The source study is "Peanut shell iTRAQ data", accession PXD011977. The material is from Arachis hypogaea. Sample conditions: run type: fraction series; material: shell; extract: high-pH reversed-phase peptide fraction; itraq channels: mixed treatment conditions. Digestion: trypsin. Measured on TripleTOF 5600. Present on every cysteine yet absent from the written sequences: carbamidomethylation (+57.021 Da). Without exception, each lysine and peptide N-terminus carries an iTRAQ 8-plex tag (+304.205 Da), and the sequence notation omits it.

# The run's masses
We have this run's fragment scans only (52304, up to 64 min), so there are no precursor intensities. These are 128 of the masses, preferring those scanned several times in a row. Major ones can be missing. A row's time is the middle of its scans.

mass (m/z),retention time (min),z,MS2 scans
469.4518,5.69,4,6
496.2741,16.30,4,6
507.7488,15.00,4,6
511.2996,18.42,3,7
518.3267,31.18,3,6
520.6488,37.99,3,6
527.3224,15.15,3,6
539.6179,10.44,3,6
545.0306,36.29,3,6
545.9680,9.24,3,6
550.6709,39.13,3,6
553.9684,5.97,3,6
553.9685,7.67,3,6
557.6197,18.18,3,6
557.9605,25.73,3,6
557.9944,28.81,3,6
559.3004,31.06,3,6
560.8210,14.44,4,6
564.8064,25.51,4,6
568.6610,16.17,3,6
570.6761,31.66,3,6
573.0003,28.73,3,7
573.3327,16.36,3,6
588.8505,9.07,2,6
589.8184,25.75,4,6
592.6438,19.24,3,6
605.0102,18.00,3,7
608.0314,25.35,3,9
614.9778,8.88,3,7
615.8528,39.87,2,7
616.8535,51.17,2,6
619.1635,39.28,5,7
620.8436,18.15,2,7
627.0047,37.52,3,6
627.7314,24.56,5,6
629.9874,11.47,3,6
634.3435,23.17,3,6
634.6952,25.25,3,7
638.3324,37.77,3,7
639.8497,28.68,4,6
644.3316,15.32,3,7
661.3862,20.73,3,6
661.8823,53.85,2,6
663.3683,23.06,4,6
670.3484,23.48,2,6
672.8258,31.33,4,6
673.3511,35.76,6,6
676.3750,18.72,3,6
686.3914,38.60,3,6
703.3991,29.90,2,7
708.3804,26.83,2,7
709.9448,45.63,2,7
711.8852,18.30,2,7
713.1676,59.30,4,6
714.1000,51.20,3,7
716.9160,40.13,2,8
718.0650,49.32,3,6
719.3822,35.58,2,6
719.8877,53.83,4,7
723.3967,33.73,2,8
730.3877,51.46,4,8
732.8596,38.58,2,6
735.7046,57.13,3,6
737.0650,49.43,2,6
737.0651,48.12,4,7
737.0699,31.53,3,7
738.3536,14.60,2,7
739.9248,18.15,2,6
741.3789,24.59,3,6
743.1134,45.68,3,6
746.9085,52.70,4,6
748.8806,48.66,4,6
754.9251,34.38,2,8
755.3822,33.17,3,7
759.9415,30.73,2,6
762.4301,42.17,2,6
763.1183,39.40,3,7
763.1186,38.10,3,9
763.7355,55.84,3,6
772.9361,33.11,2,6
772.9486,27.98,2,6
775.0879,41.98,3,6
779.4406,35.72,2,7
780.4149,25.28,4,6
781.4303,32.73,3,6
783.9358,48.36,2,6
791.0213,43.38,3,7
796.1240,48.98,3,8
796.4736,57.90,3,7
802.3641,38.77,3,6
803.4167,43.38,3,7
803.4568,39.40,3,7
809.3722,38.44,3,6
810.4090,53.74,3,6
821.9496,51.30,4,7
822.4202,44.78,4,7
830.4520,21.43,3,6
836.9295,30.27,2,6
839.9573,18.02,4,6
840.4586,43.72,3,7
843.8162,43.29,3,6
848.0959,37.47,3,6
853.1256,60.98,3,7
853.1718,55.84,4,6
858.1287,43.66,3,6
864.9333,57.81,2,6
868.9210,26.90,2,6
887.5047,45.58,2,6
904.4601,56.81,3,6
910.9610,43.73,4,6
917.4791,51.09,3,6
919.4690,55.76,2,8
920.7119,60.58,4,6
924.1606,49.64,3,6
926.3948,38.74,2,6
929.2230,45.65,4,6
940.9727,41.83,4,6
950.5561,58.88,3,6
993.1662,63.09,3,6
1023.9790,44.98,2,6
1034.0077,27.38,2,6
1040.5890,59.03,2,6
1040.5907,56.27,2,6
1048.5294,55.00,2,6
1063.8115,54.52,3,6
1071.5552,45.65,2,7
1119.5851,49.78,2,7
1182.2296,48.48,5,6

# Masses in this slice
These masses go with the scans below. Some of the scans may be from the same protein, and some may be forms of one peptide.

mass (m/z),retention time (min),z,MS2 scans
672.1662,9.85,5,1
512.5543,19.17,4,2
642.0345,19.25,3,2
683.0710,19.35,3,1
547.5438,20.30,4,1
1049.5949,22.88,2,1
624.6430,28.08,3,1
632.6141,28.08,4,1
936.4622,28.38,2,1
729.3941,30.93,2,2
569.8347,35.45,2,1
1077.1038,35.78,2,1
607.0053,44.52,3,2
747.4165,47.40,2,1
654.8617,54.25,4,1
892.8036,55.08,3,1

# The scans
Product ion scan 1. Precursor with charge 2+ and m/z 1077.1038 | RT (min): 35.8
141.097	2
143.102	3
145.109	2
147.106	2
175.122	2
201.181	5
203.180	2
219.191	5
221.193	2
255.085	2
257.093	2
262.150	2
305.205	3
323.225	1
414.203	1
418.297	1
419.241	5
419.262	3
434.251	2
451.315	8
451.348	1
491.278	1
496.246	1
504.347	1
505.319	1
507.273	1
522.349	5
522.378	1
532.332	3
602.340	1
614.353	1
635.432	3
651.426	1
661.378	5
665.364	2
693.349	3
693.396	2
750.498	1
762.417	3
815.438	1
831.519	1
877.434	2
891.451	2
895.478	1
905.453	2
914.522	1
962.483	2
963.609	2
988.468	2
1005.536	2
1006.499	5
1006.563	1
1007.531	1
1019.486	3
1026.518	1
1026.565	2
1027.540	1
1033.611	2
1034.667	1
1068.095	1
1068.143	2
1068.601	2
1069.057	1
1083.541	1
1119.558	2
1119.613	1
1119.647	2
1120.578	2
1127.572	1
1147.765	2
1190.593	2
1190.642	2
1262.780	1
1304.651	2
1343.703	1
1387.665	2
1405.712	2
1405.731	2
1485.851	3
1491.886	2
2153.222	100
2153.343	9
Suggested sequence: NLETEDIANTLLAK, 0.90
From: Translocation protein SEC62 (Ahy_B01g051953, A0A445AN88)
Annotated peaks:
mz,ion
451.315,y_1
522.349,y_2
635.432,y_3
963.609,y_6
1034.667,y_7
1262.780,y_9
419.262,b_1
532.332,b_2
661.378,b_3
762.417,b_4
891.451,b_5
1006.499,b_6
1119.558,b_7
1190.642,b_8
1304.651,b_9
1405.712,b_10
505.319,y_2-NH3
988.468,b_6-H2O
504.347,a_2
1068.095,p-H2O++
1068.601,p-NH3++
2153.222,p

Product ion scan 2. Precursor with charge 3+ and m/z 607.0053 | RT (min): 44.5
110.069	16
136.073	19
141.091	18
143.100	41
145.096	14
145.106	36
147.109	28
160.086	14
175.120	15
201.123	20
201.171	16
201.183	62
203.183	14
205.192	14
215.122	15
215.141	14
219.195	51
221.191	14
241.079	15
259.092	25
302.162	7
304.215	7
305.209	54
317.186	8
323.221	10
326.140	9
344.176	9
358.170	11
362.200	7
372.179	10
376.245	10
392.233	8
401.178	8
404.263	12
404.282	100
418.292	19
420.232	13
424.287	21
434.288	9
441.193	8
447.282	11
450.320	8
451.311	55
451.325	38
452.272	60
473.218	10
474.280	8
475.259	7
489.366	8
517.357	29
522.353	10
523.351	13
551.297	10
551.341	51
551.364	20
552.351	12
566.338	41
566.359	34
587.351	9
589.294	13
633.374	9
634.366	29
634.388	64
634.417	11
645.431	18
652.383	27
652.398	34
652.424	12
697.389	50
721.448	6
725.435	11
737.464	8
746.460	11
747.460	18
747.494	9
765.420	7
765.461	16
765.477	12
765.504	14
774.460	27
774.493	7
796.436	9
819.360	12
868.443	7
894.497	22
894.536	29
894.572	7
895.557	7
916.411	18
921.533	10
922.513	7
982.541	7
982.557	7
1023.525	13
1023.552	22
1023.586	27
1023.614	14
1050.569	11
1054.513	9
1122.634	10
Suggested sequence: FVTIEEVMDK, 0.99
From: Gfo/Idh/MocA-like oxidoreductase N-terminal domain-containing protein (Ahy_B01g053665, A0A445ASA4)
Annotated peaks:
mz,ion
451.325,y_1
566.338,y_2
697.389,y_3
452.272,b_1
551.341,b_2
652.398,b_3
765.477,b_4
894.536,b_5
1023.552,b_6
1122.634,b_7
434.288,y_1-NH3
634.388,b_3-H2O
747.460,b_4-H2O
424.287,a_1
523.351,a_2

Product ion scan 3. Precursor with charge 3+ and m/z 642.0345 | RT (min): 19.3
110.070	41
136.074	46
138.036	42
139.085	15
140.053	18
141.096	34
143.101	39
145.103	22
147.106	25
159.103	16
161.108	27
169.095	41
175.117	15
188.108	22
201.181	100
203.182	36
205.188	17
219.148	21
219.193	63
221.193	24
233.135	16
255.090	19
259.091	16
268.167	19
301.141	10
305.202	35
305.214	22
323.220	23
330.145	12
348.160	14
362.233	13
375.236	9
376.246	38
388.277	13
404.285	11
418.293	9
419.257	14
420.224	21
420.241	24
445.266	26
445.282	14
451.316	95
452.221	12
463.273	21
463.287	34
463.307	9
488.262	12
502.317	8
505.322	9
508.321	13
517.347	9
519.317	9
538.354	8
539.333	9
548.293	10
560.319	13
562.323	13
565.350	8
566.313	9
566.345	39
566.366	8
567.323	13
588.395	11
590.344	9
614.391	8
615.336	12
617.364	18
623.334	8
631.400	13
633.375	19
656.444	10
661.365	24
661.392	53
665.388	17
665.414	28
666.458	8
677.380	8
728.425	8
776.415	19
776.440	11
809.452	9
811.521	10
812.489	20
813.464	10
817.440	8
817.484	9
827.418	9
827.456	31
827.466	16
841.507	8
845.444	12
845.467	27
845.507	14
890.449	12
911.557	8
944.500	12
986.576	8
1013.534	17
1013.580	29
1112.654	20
Suggested sequence: ASPTPSPAVFVDK, 0.99
From: Succinate--CoA ligase [ADP-forming] subunit alpha, mitochondrial (Ahy_B05g074385, A0A444YYS4)
Annotated peaks:
mz,ion
451.316,y_1
566.345,y_2
665.414,y_3
812.489,y_4
911.557,y_5
376.246,b_1
463.287,b_2
661.392,b_4
845.467,b_6
445.266,b_2-H2O
827.456,b_6-H2O
268.167,internal-PAV
305.214,tag ion

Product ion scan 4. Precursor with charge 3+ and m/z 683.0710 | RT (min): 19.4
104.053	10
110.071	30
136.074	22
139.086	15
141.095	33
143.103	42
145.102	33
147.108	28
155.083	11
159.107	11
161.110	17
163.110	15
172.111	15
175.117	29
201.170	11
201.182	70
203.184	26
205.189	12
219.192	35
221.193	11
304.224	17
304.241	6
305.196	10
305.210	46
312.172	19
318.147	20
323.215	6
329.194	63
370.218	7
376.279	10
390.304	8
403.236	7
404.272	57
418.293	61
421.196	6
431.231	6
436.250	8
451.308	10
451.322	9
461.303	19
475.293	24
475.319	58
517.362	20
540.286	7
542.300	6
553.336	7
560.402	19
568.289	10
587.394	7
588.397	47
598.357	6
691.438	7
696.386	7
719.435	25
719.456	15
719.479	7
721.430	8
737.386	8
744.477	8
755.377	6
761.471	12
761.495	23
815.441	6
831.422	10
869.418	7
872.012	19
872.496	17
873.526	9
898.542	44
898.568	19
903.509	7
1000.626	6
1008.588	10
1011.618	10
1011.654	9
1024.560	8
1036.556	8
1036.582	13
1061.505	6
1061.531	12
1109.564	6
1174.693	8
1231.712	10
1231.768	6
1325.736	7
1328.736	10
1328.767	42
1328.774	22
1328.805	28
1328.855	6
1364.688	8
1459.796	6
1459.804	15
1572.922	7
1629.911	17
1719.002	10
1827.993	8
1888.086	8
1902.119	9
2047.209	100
Suggested sequence: IGIMPGYIHKPGR, 0.99
From: Succinate--CoA ligase [ADP-forming] subunit alpha, mitochondrial (Ahy_B05g074385, A0A444YYS4)
Annotated peaks:
mz,ion
175.117,y_1
329.194,y_3
761.495,y_4
898.542,y_5
1011.654,y_6
1174.693,y_7
1231.712,y_8
1328.774,y_9
1459.804,y_10
1572.922,y_11
1629.911,y_12
418.293,b_1
475.319,b_2
588.397,b_3
719.435,b_4
873.526,b_6
1036.582,b_7
1719.002,b_10
312.172,y_3-NH3
744.477,y_4-NH3
390.304,a_1
560.402,a_3
2047.209,p
104.053,immonium M
110.071,immonium H
136.074,immonium Y
305.210,tag ion

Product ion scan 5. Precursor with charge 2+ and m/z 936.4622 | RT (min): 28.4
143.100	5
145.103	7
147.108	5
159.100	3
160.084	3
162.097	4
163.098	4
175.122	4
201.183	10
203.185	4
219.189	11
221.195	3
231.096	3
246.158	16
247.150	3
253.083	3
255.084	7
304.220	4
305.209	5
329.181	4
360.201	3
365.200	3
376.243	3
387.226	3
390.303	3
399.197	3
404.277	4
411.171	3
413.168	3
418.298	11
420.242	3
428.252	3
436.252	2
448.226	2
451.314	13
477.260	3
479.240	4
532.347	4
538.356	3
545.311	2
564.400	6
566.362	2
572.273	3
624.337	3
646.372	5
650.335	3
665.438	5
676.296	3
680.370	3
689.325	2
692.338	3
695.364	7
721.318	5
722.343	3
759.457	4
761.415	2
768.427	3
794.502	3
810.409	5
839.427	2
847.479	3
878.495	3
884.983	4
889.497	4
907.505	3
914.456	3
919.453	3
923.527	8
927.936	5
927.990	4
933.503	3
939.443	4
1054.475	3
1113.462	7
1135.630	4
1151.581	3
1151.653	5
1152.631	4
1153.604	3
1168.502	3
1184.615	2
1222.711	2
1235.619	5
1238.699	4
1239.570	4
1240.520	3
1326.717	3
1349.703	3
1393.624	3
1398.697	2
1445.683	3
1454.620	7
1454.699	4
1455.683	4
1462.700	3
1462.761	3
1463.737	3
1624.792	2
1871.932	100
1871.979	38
Suggested sequence: LNNLYNDAMASDAR, 0.90
From: isoflavone 7-O-methyltransferase (Ahy_B07g087196, A0A444YBG4)
Annotated peaks:
mz,ion
175.122,y_1
246.158,y_2
721.318,y_7
1113.462,y_10
1454.620,y_13
418.298,b_1
532.347,b_2
646.372,b_3
759.457,b_4
1151.581,b_7
390.303,a_1
927.936,p-NH3++
305.209,tag ion

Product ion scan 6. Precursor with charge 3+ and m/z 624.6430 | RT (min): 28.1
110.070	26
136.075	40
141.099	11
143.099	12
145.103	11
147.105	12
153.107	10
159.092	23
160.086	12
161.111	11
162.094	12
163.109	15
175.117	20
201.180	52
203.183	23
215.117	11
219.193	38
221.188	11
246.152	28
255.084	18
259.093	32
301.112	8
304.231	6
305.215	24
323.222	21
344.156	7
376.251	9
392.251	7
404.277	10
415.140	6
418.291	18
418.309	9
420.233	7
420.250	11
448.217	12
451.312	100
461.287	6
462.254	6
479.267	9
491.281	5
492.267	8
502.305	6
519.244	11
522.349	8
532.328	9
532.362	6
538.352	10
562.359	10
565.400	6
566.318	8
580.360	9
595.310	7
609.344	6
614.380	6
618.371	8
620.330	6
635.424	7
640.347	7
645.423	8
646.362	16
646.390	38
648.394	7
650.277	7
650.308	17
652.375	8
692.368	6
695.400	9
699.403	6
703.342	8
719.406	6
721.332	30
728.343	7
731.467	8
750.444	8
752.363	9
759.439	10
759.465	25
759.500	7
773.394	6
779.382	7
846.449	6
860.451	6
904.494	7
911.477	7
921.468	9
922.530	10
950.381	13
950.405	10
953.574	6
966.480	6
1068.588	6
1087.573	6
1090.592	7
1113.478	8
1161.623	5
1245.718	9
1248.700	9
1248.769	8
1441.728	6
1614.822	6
The same neutral mass as scan 5, in a different charge state and at about the same time. Shared peaks include scan 5's b_1, b_4, y_1, y_2, y_7 and y_10.
Suggested sequence: LNNLYNDAMASDAR, 0.99
From: isoflavone 7-O-methyltransferase (Ahy_B07g087196, A0A444YBG4)
Annotated peaks:
mz,ion
175.117,y_1
246.152,y_2
448.217,y_4
519.244,y_5
721.332,y_7
950.405,y_9
1113.478,y_10
418.291,b_1
646.390,b_3
759.465,b_4
922.530,b_5
344.156,y_3-NH3
731.467,a_4
301.112,internal-NDA
136.075,immonium Y
305.215,tag ion

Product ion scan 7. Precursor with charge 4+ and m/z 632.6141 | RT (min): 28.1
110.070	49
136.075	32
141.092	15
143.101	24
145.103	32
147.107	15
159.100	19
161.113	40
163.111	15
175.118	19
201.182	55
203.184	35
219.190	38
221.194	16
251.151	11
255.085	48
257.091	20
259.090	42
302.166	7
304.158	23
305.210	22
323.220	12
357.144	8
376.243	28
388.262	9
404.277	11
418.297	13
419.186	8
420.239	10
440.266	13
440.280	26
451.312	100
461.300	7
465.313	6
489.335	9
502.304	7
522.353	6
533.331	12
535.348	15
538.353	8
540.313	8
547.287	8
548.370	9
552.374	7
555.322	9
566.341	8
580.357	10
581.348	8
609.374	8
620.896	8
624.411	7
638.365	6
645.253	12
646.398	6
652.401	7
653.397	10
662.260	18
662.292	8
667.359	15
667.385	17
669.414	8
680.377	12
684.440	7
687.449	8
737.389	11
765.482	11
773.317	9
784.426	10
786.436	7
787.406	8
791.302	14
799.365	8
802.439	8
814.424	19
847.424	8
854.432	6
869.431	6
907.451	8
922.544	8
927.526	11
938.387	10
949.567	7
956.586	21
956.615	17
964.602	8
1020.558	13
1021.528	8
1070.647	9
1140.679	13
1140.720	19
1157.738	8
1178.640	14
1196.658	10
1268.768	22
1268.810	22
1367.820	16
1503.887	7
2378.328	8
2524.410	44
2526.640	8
Suggested sequence: not identified

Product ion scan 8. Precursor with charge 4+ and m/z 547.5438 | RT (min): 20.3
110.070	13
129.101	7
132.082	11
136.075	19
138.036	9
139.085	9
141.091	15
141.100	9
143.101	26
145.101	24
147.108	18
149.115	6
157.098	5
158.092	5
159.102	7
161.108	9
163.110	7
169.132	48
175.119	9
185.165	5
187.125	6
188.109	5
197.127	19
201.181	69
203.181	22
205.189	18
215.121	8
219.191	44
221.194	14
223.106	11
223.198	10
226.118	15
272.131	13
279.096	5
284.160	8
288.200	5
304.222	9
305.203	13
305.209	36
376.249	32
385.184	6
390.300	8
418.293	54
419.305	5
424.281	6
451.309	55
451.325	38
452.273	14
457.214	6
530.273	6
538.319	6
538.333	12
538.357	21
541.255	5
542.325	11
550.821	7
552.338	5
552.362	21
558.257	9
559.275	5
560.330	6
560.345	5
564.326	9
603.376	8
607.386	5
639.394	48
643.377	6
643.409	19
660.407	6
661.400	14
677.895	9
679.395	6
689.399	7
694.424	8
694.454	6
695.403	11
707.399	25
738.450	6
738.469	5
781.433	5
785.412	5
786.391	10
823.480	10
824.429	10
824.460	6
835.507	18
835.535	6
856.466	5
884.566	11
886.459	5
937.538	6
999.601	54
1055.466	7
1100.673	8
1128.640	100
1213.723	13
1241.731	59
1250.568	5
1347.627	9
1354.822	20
Suggested sequence: no peptide assigned

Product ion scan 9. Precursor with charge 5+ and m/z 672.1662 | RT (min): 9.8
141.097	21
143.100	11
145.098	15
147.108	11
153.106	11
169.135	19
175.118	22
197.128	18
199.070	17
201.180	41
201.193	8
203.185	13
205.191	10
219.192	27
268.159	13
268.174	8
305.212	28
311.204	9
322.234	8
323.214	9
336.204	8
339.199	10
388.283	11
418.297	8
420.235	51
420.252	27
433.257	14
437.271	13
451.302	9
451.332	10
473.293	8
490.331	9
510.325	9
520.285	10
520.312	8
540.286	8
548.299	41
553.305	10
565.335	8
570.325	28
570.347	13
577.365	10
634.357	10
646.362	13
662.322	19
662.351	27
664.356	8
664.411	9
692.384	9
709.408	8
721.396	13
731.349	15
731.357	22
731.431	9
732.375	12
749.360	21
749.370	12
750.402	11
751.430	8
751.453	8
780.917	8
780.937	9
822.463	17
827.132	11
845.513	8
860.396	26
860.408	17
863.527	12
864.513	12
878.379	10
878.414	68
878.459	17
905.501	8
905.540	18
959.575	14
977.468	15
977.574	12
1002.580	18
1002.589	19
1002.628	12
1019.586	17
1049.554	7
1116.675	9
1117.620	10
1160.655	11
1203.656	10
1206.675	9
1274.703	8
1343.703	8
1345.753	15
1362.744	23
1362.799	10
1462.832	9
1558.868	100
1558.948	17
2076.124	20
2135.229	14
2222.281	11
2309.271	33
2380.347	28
Suggested sequence: DQNSEVASSSGKPVAASNPPVRPAGLGR, 0.99
From: AIG1-type G domain-containing protein (Ahy_A02g007260, A0A445EC73)
Annotated peaks:
mz,ion
175.118,y_1
570.325,y_6
646.362,y_13++
1362.744,y_14
731.431,y_15++
1558.868,y_16
664.411,y_17+++
2135.229,y_19
2222.281,y_20
2309.271,y_21
2380.347,y_22
827.132,y_23+++
420.235,b_1
548.299,b_2
662.351,b_3
749.370,b_4
878.414,b_5
977.468,b_6
553.305,y_6-NH3
709.408,y_7-NH3
905.540,y_9-NH3
1002.580,y_10-NH3
1203.656,y_12-NH3
1274.703,y_13-NH3
1345.753,y_14-NH3
731.357,b_4-H2O
860.408,b_5-H2O
520.312,a_2
634.357,a_3
169.135,internal-PV-CO
197.128,internal-PV
339.199,internal-PVAA
305.212,tag ion

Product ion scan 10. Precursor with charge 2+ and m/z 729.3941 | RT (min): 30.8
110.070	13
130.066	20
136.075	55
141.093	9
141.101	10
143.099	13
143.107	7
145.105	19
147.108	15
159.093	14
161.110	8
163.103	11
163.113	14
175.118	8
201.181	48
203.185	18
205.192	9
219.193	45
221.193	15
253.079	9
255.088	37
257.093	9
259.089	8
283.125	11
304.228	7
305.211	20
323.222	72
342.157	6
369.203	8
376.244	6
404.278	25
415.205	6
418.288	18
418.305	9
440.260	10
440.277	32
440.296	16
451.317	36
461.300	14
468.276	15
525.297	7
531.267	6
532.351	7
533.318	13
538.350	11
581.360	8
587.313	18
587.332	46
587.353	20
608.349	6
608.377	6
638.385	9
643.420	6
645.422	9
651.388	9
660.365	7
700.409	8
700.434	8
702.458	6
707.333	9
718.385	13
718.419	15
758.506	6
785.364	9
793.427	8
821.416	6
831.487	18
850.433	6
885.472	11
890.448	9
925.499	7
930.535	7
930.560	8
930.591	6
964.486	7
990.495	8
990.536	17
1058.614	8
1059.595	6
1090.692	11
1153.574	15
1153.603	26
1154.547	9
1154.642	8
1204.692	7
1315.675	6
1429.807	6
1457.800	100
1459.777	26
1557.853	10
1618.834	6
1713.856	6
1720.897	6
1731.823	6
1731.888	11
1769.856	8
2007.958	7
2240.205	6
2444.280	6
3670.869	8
Suggested sequence: YGIIGVGMMGR, 0.55; alternatively none of these, 0.45
From: Gfo/Idh/MocA-like oxidoreductase N-terminal domain-containing protein (Ahy_B01g053665, A0A445ASA4), if the peptide is right
Annotated peaks:
mz,ion
175.118,y_1
707.333,y_7
990.536,y_10
468.276,b_1
525.297,b_2
638.385,b_3
440.277,a_1
1457.800,p
136.075,immonium Y
305.211,tag ion

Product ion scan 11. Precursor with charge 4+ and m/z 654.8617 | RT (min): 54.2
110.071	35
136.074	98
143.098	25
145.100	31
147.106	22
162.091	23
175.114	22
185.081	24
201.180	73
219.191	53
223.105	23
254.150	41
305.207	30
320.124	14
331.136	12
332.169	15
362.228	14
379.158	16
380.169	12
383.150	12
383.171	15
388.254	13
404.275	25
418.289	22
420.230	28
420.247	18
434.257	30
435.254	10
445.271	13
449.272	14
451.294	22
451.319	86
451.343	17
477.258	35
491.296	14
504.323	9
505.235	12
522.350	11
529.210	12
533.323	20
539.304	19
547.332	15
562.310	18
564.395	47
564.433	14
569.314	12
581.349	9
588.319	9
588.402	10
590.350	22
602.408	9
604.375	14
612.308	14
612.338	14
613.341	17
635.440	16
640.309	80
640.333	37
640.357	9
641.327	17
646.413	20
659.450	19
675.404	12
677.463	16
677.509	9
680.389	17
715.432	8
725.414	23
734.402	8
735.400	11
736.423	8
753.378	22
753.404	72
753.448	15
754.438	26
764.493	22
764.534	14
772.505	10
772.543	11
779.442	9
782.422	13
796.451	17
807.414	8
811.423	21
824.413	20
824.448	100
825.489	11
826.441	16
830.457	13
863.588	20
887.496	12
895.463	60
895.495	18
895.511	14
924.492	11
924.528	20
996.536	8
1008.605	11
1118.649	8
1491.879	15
Suggested sequence: GVFEGLESLVDVGGGTGTLAK picked at isotope +2, 0.35; alternatively none of these, 0.65
From: isoflavone 7-O-methyltransferase (Ahy_B07g087196, A0A444YBG4), if the peptide is right
Annotated peaks:
mz,ion
451.319,y_1
522.350,y_2
635.440,y_3
1008.605,y_8
533.323,y_9++
640.357,y_11++
1491.879,y_13
362.228,b_1
388.254,y_5-H2O++
590.350,b_3-H2O

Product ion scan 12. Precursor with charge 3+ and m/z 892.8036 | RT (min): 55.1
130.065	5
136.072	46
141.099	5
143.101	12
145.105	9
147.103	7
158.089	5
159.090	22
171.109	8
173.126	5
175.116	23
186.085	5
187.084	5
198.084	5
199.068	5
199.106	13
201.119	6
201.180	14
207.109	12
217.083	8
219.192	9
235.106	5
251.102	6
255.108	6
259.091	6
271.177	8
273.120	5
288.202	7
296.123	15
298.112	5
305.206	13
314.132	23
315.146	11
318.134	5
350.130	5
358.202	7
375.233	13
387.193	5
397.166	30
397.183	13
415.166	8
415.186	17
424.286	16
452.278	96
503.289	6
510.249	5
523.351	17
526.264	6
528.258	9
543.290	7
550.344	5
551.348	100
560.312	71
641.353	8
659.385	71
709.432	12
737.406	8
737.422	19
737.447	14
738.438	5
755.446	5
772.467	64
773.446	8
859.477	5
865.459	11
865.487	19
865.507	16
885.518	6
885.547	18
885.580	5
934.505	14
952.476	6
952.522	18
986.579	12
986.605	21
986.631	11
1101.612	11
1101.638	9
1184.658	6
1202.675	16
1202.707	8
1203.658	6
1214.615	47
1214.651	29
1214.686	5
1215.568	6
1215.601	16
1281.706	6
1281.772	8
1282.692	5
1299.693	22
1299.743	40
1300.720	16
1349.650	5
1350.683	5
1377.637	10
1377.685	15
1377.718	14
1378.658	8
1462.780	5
Suggested sequence: FVWQSFDYPTDTLLVGQSLR, 0.99
From: Bulb-type lectin domain-containing protein (Ahy_A07g037252, A0A445CI63)
Annotated peaks:
mz,ion
175.116,y_1
288.202,y_2
375.233,y_3
503.289,y_4
560.312,y_5
659.385,y_6
772.467,y_7
885.547,y_8
986.605,y_9
1101.638,y_10
1202.675,y_11
1299.743,y_12
1462.780,y_13
452.278,b_1
551.348,b_2
737.422,b_3
865.487,b_4
952.522,b_5
1214.615,b_7
1377.685,b_8
271.177,y_2-NH3
358.202,y_3-NH3
543.290,y_5-NH3
755.446,y_7-NH3
1184.658,y_11-H2O
1281.706,y_12-H2O
1282.692,y_12-NH3
641.353,y_12-H2O++
934.505,b_5-H2O
424.286,a_1
523.351,a_2
709.432,a_3
186.085,internal-GQ
199.106,internal-PT
217.083,internal-TD
235.106,internal-SF
255.108,internal-GQS-H2O
273.120,internal-GQS
296.123,internal-PTD-H2O
314.132,internal-PTD
315.146,internal-WQ
159.090,immonium W

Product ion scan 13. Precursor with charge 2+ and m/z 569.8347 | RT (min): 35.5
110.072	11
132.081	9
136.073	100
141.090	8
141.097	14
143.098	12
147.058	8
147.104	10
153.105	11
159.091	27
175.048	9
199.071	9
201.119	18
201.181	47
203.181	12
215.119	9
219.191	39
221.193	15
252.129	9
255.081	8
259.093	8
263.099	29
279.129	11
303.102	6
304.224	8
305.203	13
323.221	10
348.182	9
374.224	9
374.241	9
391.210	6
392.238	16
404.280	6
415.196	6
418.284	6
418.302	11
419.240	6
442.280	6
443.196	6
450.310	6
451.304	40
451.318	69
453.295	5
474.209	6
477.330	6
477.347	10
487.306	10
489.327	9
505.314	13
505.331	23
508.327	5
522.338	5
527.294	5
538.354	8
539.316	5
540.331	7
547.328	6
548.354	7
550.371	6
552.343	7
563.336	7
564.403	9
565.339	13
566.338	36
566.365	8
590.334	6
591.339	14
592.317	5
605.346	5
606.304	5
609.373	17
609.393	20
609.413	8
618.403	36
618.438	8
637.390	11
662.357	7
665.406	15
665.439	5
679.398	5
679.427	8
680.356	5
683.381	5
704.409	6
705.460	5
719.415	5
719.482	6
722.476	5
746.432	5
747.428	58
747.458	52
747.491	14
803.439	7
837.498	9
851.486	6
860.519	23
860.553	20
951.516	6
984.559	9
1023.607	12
Suggested sequence: SLIEIYP, 0.80; alternatively SIIEIYP, 0.10
Leucine and isoleucine cannot be told apart here.
From: isoflavone 7-O-methyltransferase (Ahy_B07g087196, A0A444YBG4)
Annotated peaks, taking the likeliest candidate:
mz,ion
279.129,y_2
747.428,y_6
392.238,b_1
505.331,b_2
618.403,b_3
747.458,b_4
860.553,b_5
1023.607,b_6
477.330,a_2
136.073,immonium Y

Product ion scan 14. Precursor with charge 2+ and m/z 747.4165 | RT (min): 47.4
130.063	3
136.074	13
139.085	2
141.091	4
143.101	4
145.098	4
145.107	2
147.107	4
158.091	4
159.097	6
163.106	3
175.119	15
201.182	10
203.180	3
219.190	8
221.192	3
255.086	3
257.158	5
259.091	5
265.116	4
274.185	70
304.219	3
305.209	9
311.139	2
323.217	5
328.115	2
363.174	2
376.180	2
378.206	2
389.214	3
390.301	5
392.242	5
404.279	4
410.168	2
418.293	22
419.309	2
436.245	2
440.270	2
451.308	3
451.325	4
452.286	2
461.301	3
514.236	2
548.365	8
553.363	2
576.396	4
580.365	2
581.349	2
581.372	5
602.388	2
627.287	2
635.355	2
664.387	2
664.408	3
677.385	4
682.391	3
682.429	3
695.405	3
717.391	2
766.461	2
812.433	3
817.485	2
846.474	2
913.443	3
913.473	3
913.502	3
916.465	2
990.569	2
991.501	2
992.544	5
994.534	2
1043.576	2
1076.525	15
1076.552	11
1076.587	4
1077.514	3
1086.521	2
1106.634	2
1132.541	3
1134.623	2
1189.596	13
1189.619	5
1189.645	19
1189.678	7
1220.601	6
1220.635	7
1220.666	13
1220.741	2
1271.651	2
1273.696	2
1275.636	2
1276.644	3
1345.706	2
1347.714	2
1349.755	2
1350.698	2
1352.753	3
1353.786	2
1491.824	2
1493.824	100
Suggested sequence: LYTYFLDVR, 0.99
From: Bulb-type lectin domain-containing protein (Ahy_A07g037252, A0A445CI63)
Annotated peaks:
mz,ion
175.119,y_1
274.185,y_2
389.214,y_3
812.433,y_6
913.473,y_7
1076.552,y_8
418.293,b_1
581.349,b_2
992.544,b_5
1220.635,b_7
158.091,y_1-NH3
257.158,y_2-NH3
664.387,b_3-H2O
390.301,a_1
553.363,a_2
1493.824,p
136.074,immonium Y

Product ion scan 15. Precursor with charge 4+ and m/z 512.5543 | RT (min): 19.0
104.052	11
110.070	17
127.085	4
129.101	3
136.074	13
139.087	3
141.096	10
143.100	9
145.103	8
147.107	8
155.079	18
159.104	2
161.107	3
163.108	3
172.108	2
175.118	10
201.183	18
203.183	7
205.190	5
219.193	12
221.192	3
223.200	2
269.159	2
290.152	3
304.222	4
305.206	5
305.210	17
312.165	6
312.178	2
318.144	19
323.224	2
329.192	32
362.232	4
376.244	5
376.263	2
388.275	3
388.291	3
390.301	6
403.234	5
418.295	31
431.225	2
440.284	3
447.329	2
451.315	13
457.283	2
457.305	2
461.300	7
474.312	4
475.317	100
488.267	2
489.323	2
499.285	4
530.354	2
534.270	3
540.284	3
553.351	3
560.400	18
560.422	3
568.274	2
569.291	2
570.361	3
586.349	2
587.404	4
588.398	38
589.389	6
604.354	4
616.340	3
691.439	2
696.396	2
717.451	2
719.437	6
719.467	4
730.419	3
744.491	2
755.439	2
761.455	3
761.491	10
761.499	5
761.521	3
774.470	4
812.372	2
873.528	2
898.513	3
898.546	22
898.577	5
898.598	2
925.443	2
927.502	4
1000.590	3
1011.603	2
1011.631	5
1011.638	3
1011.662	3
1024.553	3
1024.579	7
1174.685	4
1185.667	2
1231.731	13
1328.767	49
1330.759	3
Same neutral mass as scan 4, at another charge and at about the same time. The peaks in common include that scan's y_1, y_3, y_4, y_5, y_6, y_7, y_8 and y_9.
Suggested sequence: IGIMPGYIHKPGR, 0.99
From: Succinate--CoA ligase [ADP-forming] subunit alpha, mitochondrial (Ahy_B05g074385, A0A444YYS4)
Annotated peaks:
mz,ion
175.118,y_1
329.192,y_3
761.491,y_4
898.546,y_5
1011.638,y_6
1174.685,y_7
1231.731,y_8
1328.767,y_9
730.419,y_10++
418.295,b_1
475.317,b_2
588.398,b_3
719.437,b_4
873.528,b_6
312.165,y_3-NH3
457.305,b_2-H2O
390.301,a_1
447.329,a_2
560.400,a_3
127.085,internal-PG-CO
155.079,internal-PG
318.144,internal-PGY
431.225,internal-PGYI
570.361,internal-HK
1000.590,internal-PGYIHK
104.052,immonium M
110.070,immonium H
136.074,immonium Y
305.210,tag ion

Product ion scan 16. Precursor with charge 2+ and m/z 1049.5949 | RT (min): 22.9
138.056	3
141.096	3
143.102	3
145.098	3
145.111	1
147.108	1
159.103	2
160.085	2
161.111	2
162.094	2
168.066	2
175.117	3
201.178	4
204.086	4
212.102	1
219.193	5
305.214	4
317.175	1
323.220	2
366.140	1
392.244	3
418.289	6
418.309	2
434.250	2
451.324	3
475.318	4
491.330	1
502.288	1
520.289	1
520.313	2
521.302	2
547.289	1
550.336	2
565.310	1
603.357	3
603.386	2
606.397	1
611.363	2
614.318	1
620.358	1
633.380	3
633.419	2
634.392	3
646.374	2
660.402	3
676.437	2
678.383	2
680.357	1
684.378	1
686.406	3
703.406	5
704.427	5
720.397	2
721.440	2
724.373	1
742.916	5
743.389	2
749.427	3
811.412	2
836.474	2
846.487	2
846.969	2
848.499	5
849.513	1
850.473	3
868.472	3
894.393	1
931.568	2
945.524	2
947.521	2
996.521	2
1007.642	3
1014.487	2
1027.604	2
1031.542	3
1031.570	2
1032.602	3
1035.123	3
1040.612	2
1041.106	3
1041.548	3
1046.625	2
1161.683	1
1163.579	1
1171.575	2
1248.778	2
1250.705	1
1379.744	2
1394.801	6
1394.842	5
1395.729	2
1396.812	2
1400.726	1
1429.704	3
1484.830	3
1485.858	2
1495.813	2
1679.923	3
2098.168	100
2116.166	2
Suggested sequence: LGQTPHNVVVAQVLYR, 0.90
From: AIG1-type G domain-containing protein (Ahy_A02g007260, A0A445EC73)
Annotated peaks:
mz,ion
175.117,y_1
550.336,y_4
678.383,y_5
749.427,y_6
848.499,y_7
1046.625,y_9
1394.801,y_12
1495.813,y_13
418.289,b_1
475.318,b_2
603.386,b_3
704.427,b_4
1250.705,b_9
686.406,b_4-H2O
1040.612,p-H2O++
1041.106,p-NH3++
305.214,tag ion

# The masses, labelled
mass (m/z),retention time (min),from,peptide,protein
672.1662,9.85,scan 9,DQNSEVASSSGKPVAASNPPVRPAGLGR,AIG1-type G domain-containing protein (A0A445EC73)
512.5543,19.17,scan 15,IGIMPGYIHKPGR,"Succinate--CoA ligase [ADP-forming] subunit alpha, mitochondrial (A0A444YYS4)"
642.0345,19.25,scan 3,ASPTPSPAVFVDK,"Succinate--CoA ligase [ADP-forming] subunit alpha, mitochondrial (A0A444YYS4)"
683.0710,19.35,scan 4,IGIMPGYIHKPGR,"Succinate--CoA ligase [ADP-forming] subunit alpha, mitochondrial (A0A444YYS4)"
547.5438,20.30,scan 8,unassigned,-
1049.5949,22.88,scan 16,LGQTPHNVVVAQVLYR,AIG1-type G domain-containing protein (A0A445EC73)
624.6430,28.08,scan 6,LNNLYNDAMASDAR,isoflavone 7-O-methyltransferase (A0A444YBG4)
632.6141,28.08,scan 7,unassigned,-
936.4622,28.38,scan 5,LNNLYNDAMASDAR,isoflavone 7-O-methyltransferase (A0A444YBG4)
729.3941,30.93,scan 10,YGIIGVGMMGR (uncertain),"Gfo/Idh/MocA-like oxidoreductase N-terminal domain-containing protein (A0A445ASA4), if the peptide is right"
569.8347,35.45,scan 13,SLIEIYP (I or L uncertain),isoflavone 7-O-methyltransferase (A0A444YBG4)
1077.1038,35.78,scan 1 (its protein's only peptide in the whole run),NLETEDIANTLLAK,Translocation protein SEC62 (A0A445AN88) (rests on one peptide)
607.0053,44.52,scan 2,FVTIEEVMDK,Gfo/Idh/MocA-like oxidoreductase N-terminal domain-containing protein (A0A445ASA4)
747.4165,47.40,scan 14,LYTYFLDVR,Bulb-type lectin domain-containing protein (A0A445CI63)
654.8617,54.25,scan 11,GVFEGLESLVDVGGGTGTLAK picked at isotope +2 (only a guess),"isoflavone 7-O-methyltransferase (A0A444YBG4), if the peptide is right"
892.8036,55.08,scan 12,FVWQSFDYPTDTLLVGQSLR,Bulb-type lectin domain-containing protein (A0A445CI63)

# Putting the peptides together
- Scans 3, 4 and 15: 2 peptides of Succinate--CoA ligase [ADP-forming] subunit alpha, mitochondrial (Ahy_B05g074385, A0A444YYS4). These scans cover residues 26-38 and 167-179 of its 328 residues.
- Scans 5, 6 and 13: 2 peptides of isoflavone 7-O-methyltransferase (Ahy_B07g087196, A0A444YBG4). These scans cover residues 177-190 and 370-376 of its 376 residues. Scan 11 may belong here too.
- Scans 9 and 16: 2 peptides of AIG1-type G domain-containing protein (Ahy_A02g007260, A0A445EC73). These scans cover residues 416-443 and 504-519 of its 1204 residues.
- Scans 12 and 14: 2 peptides of Bulb-type lectin domain-containing protein (Ahy_A07g037252, A0A445CI63). These scans cover residues 165-184 and 298-306 of its 447 residues.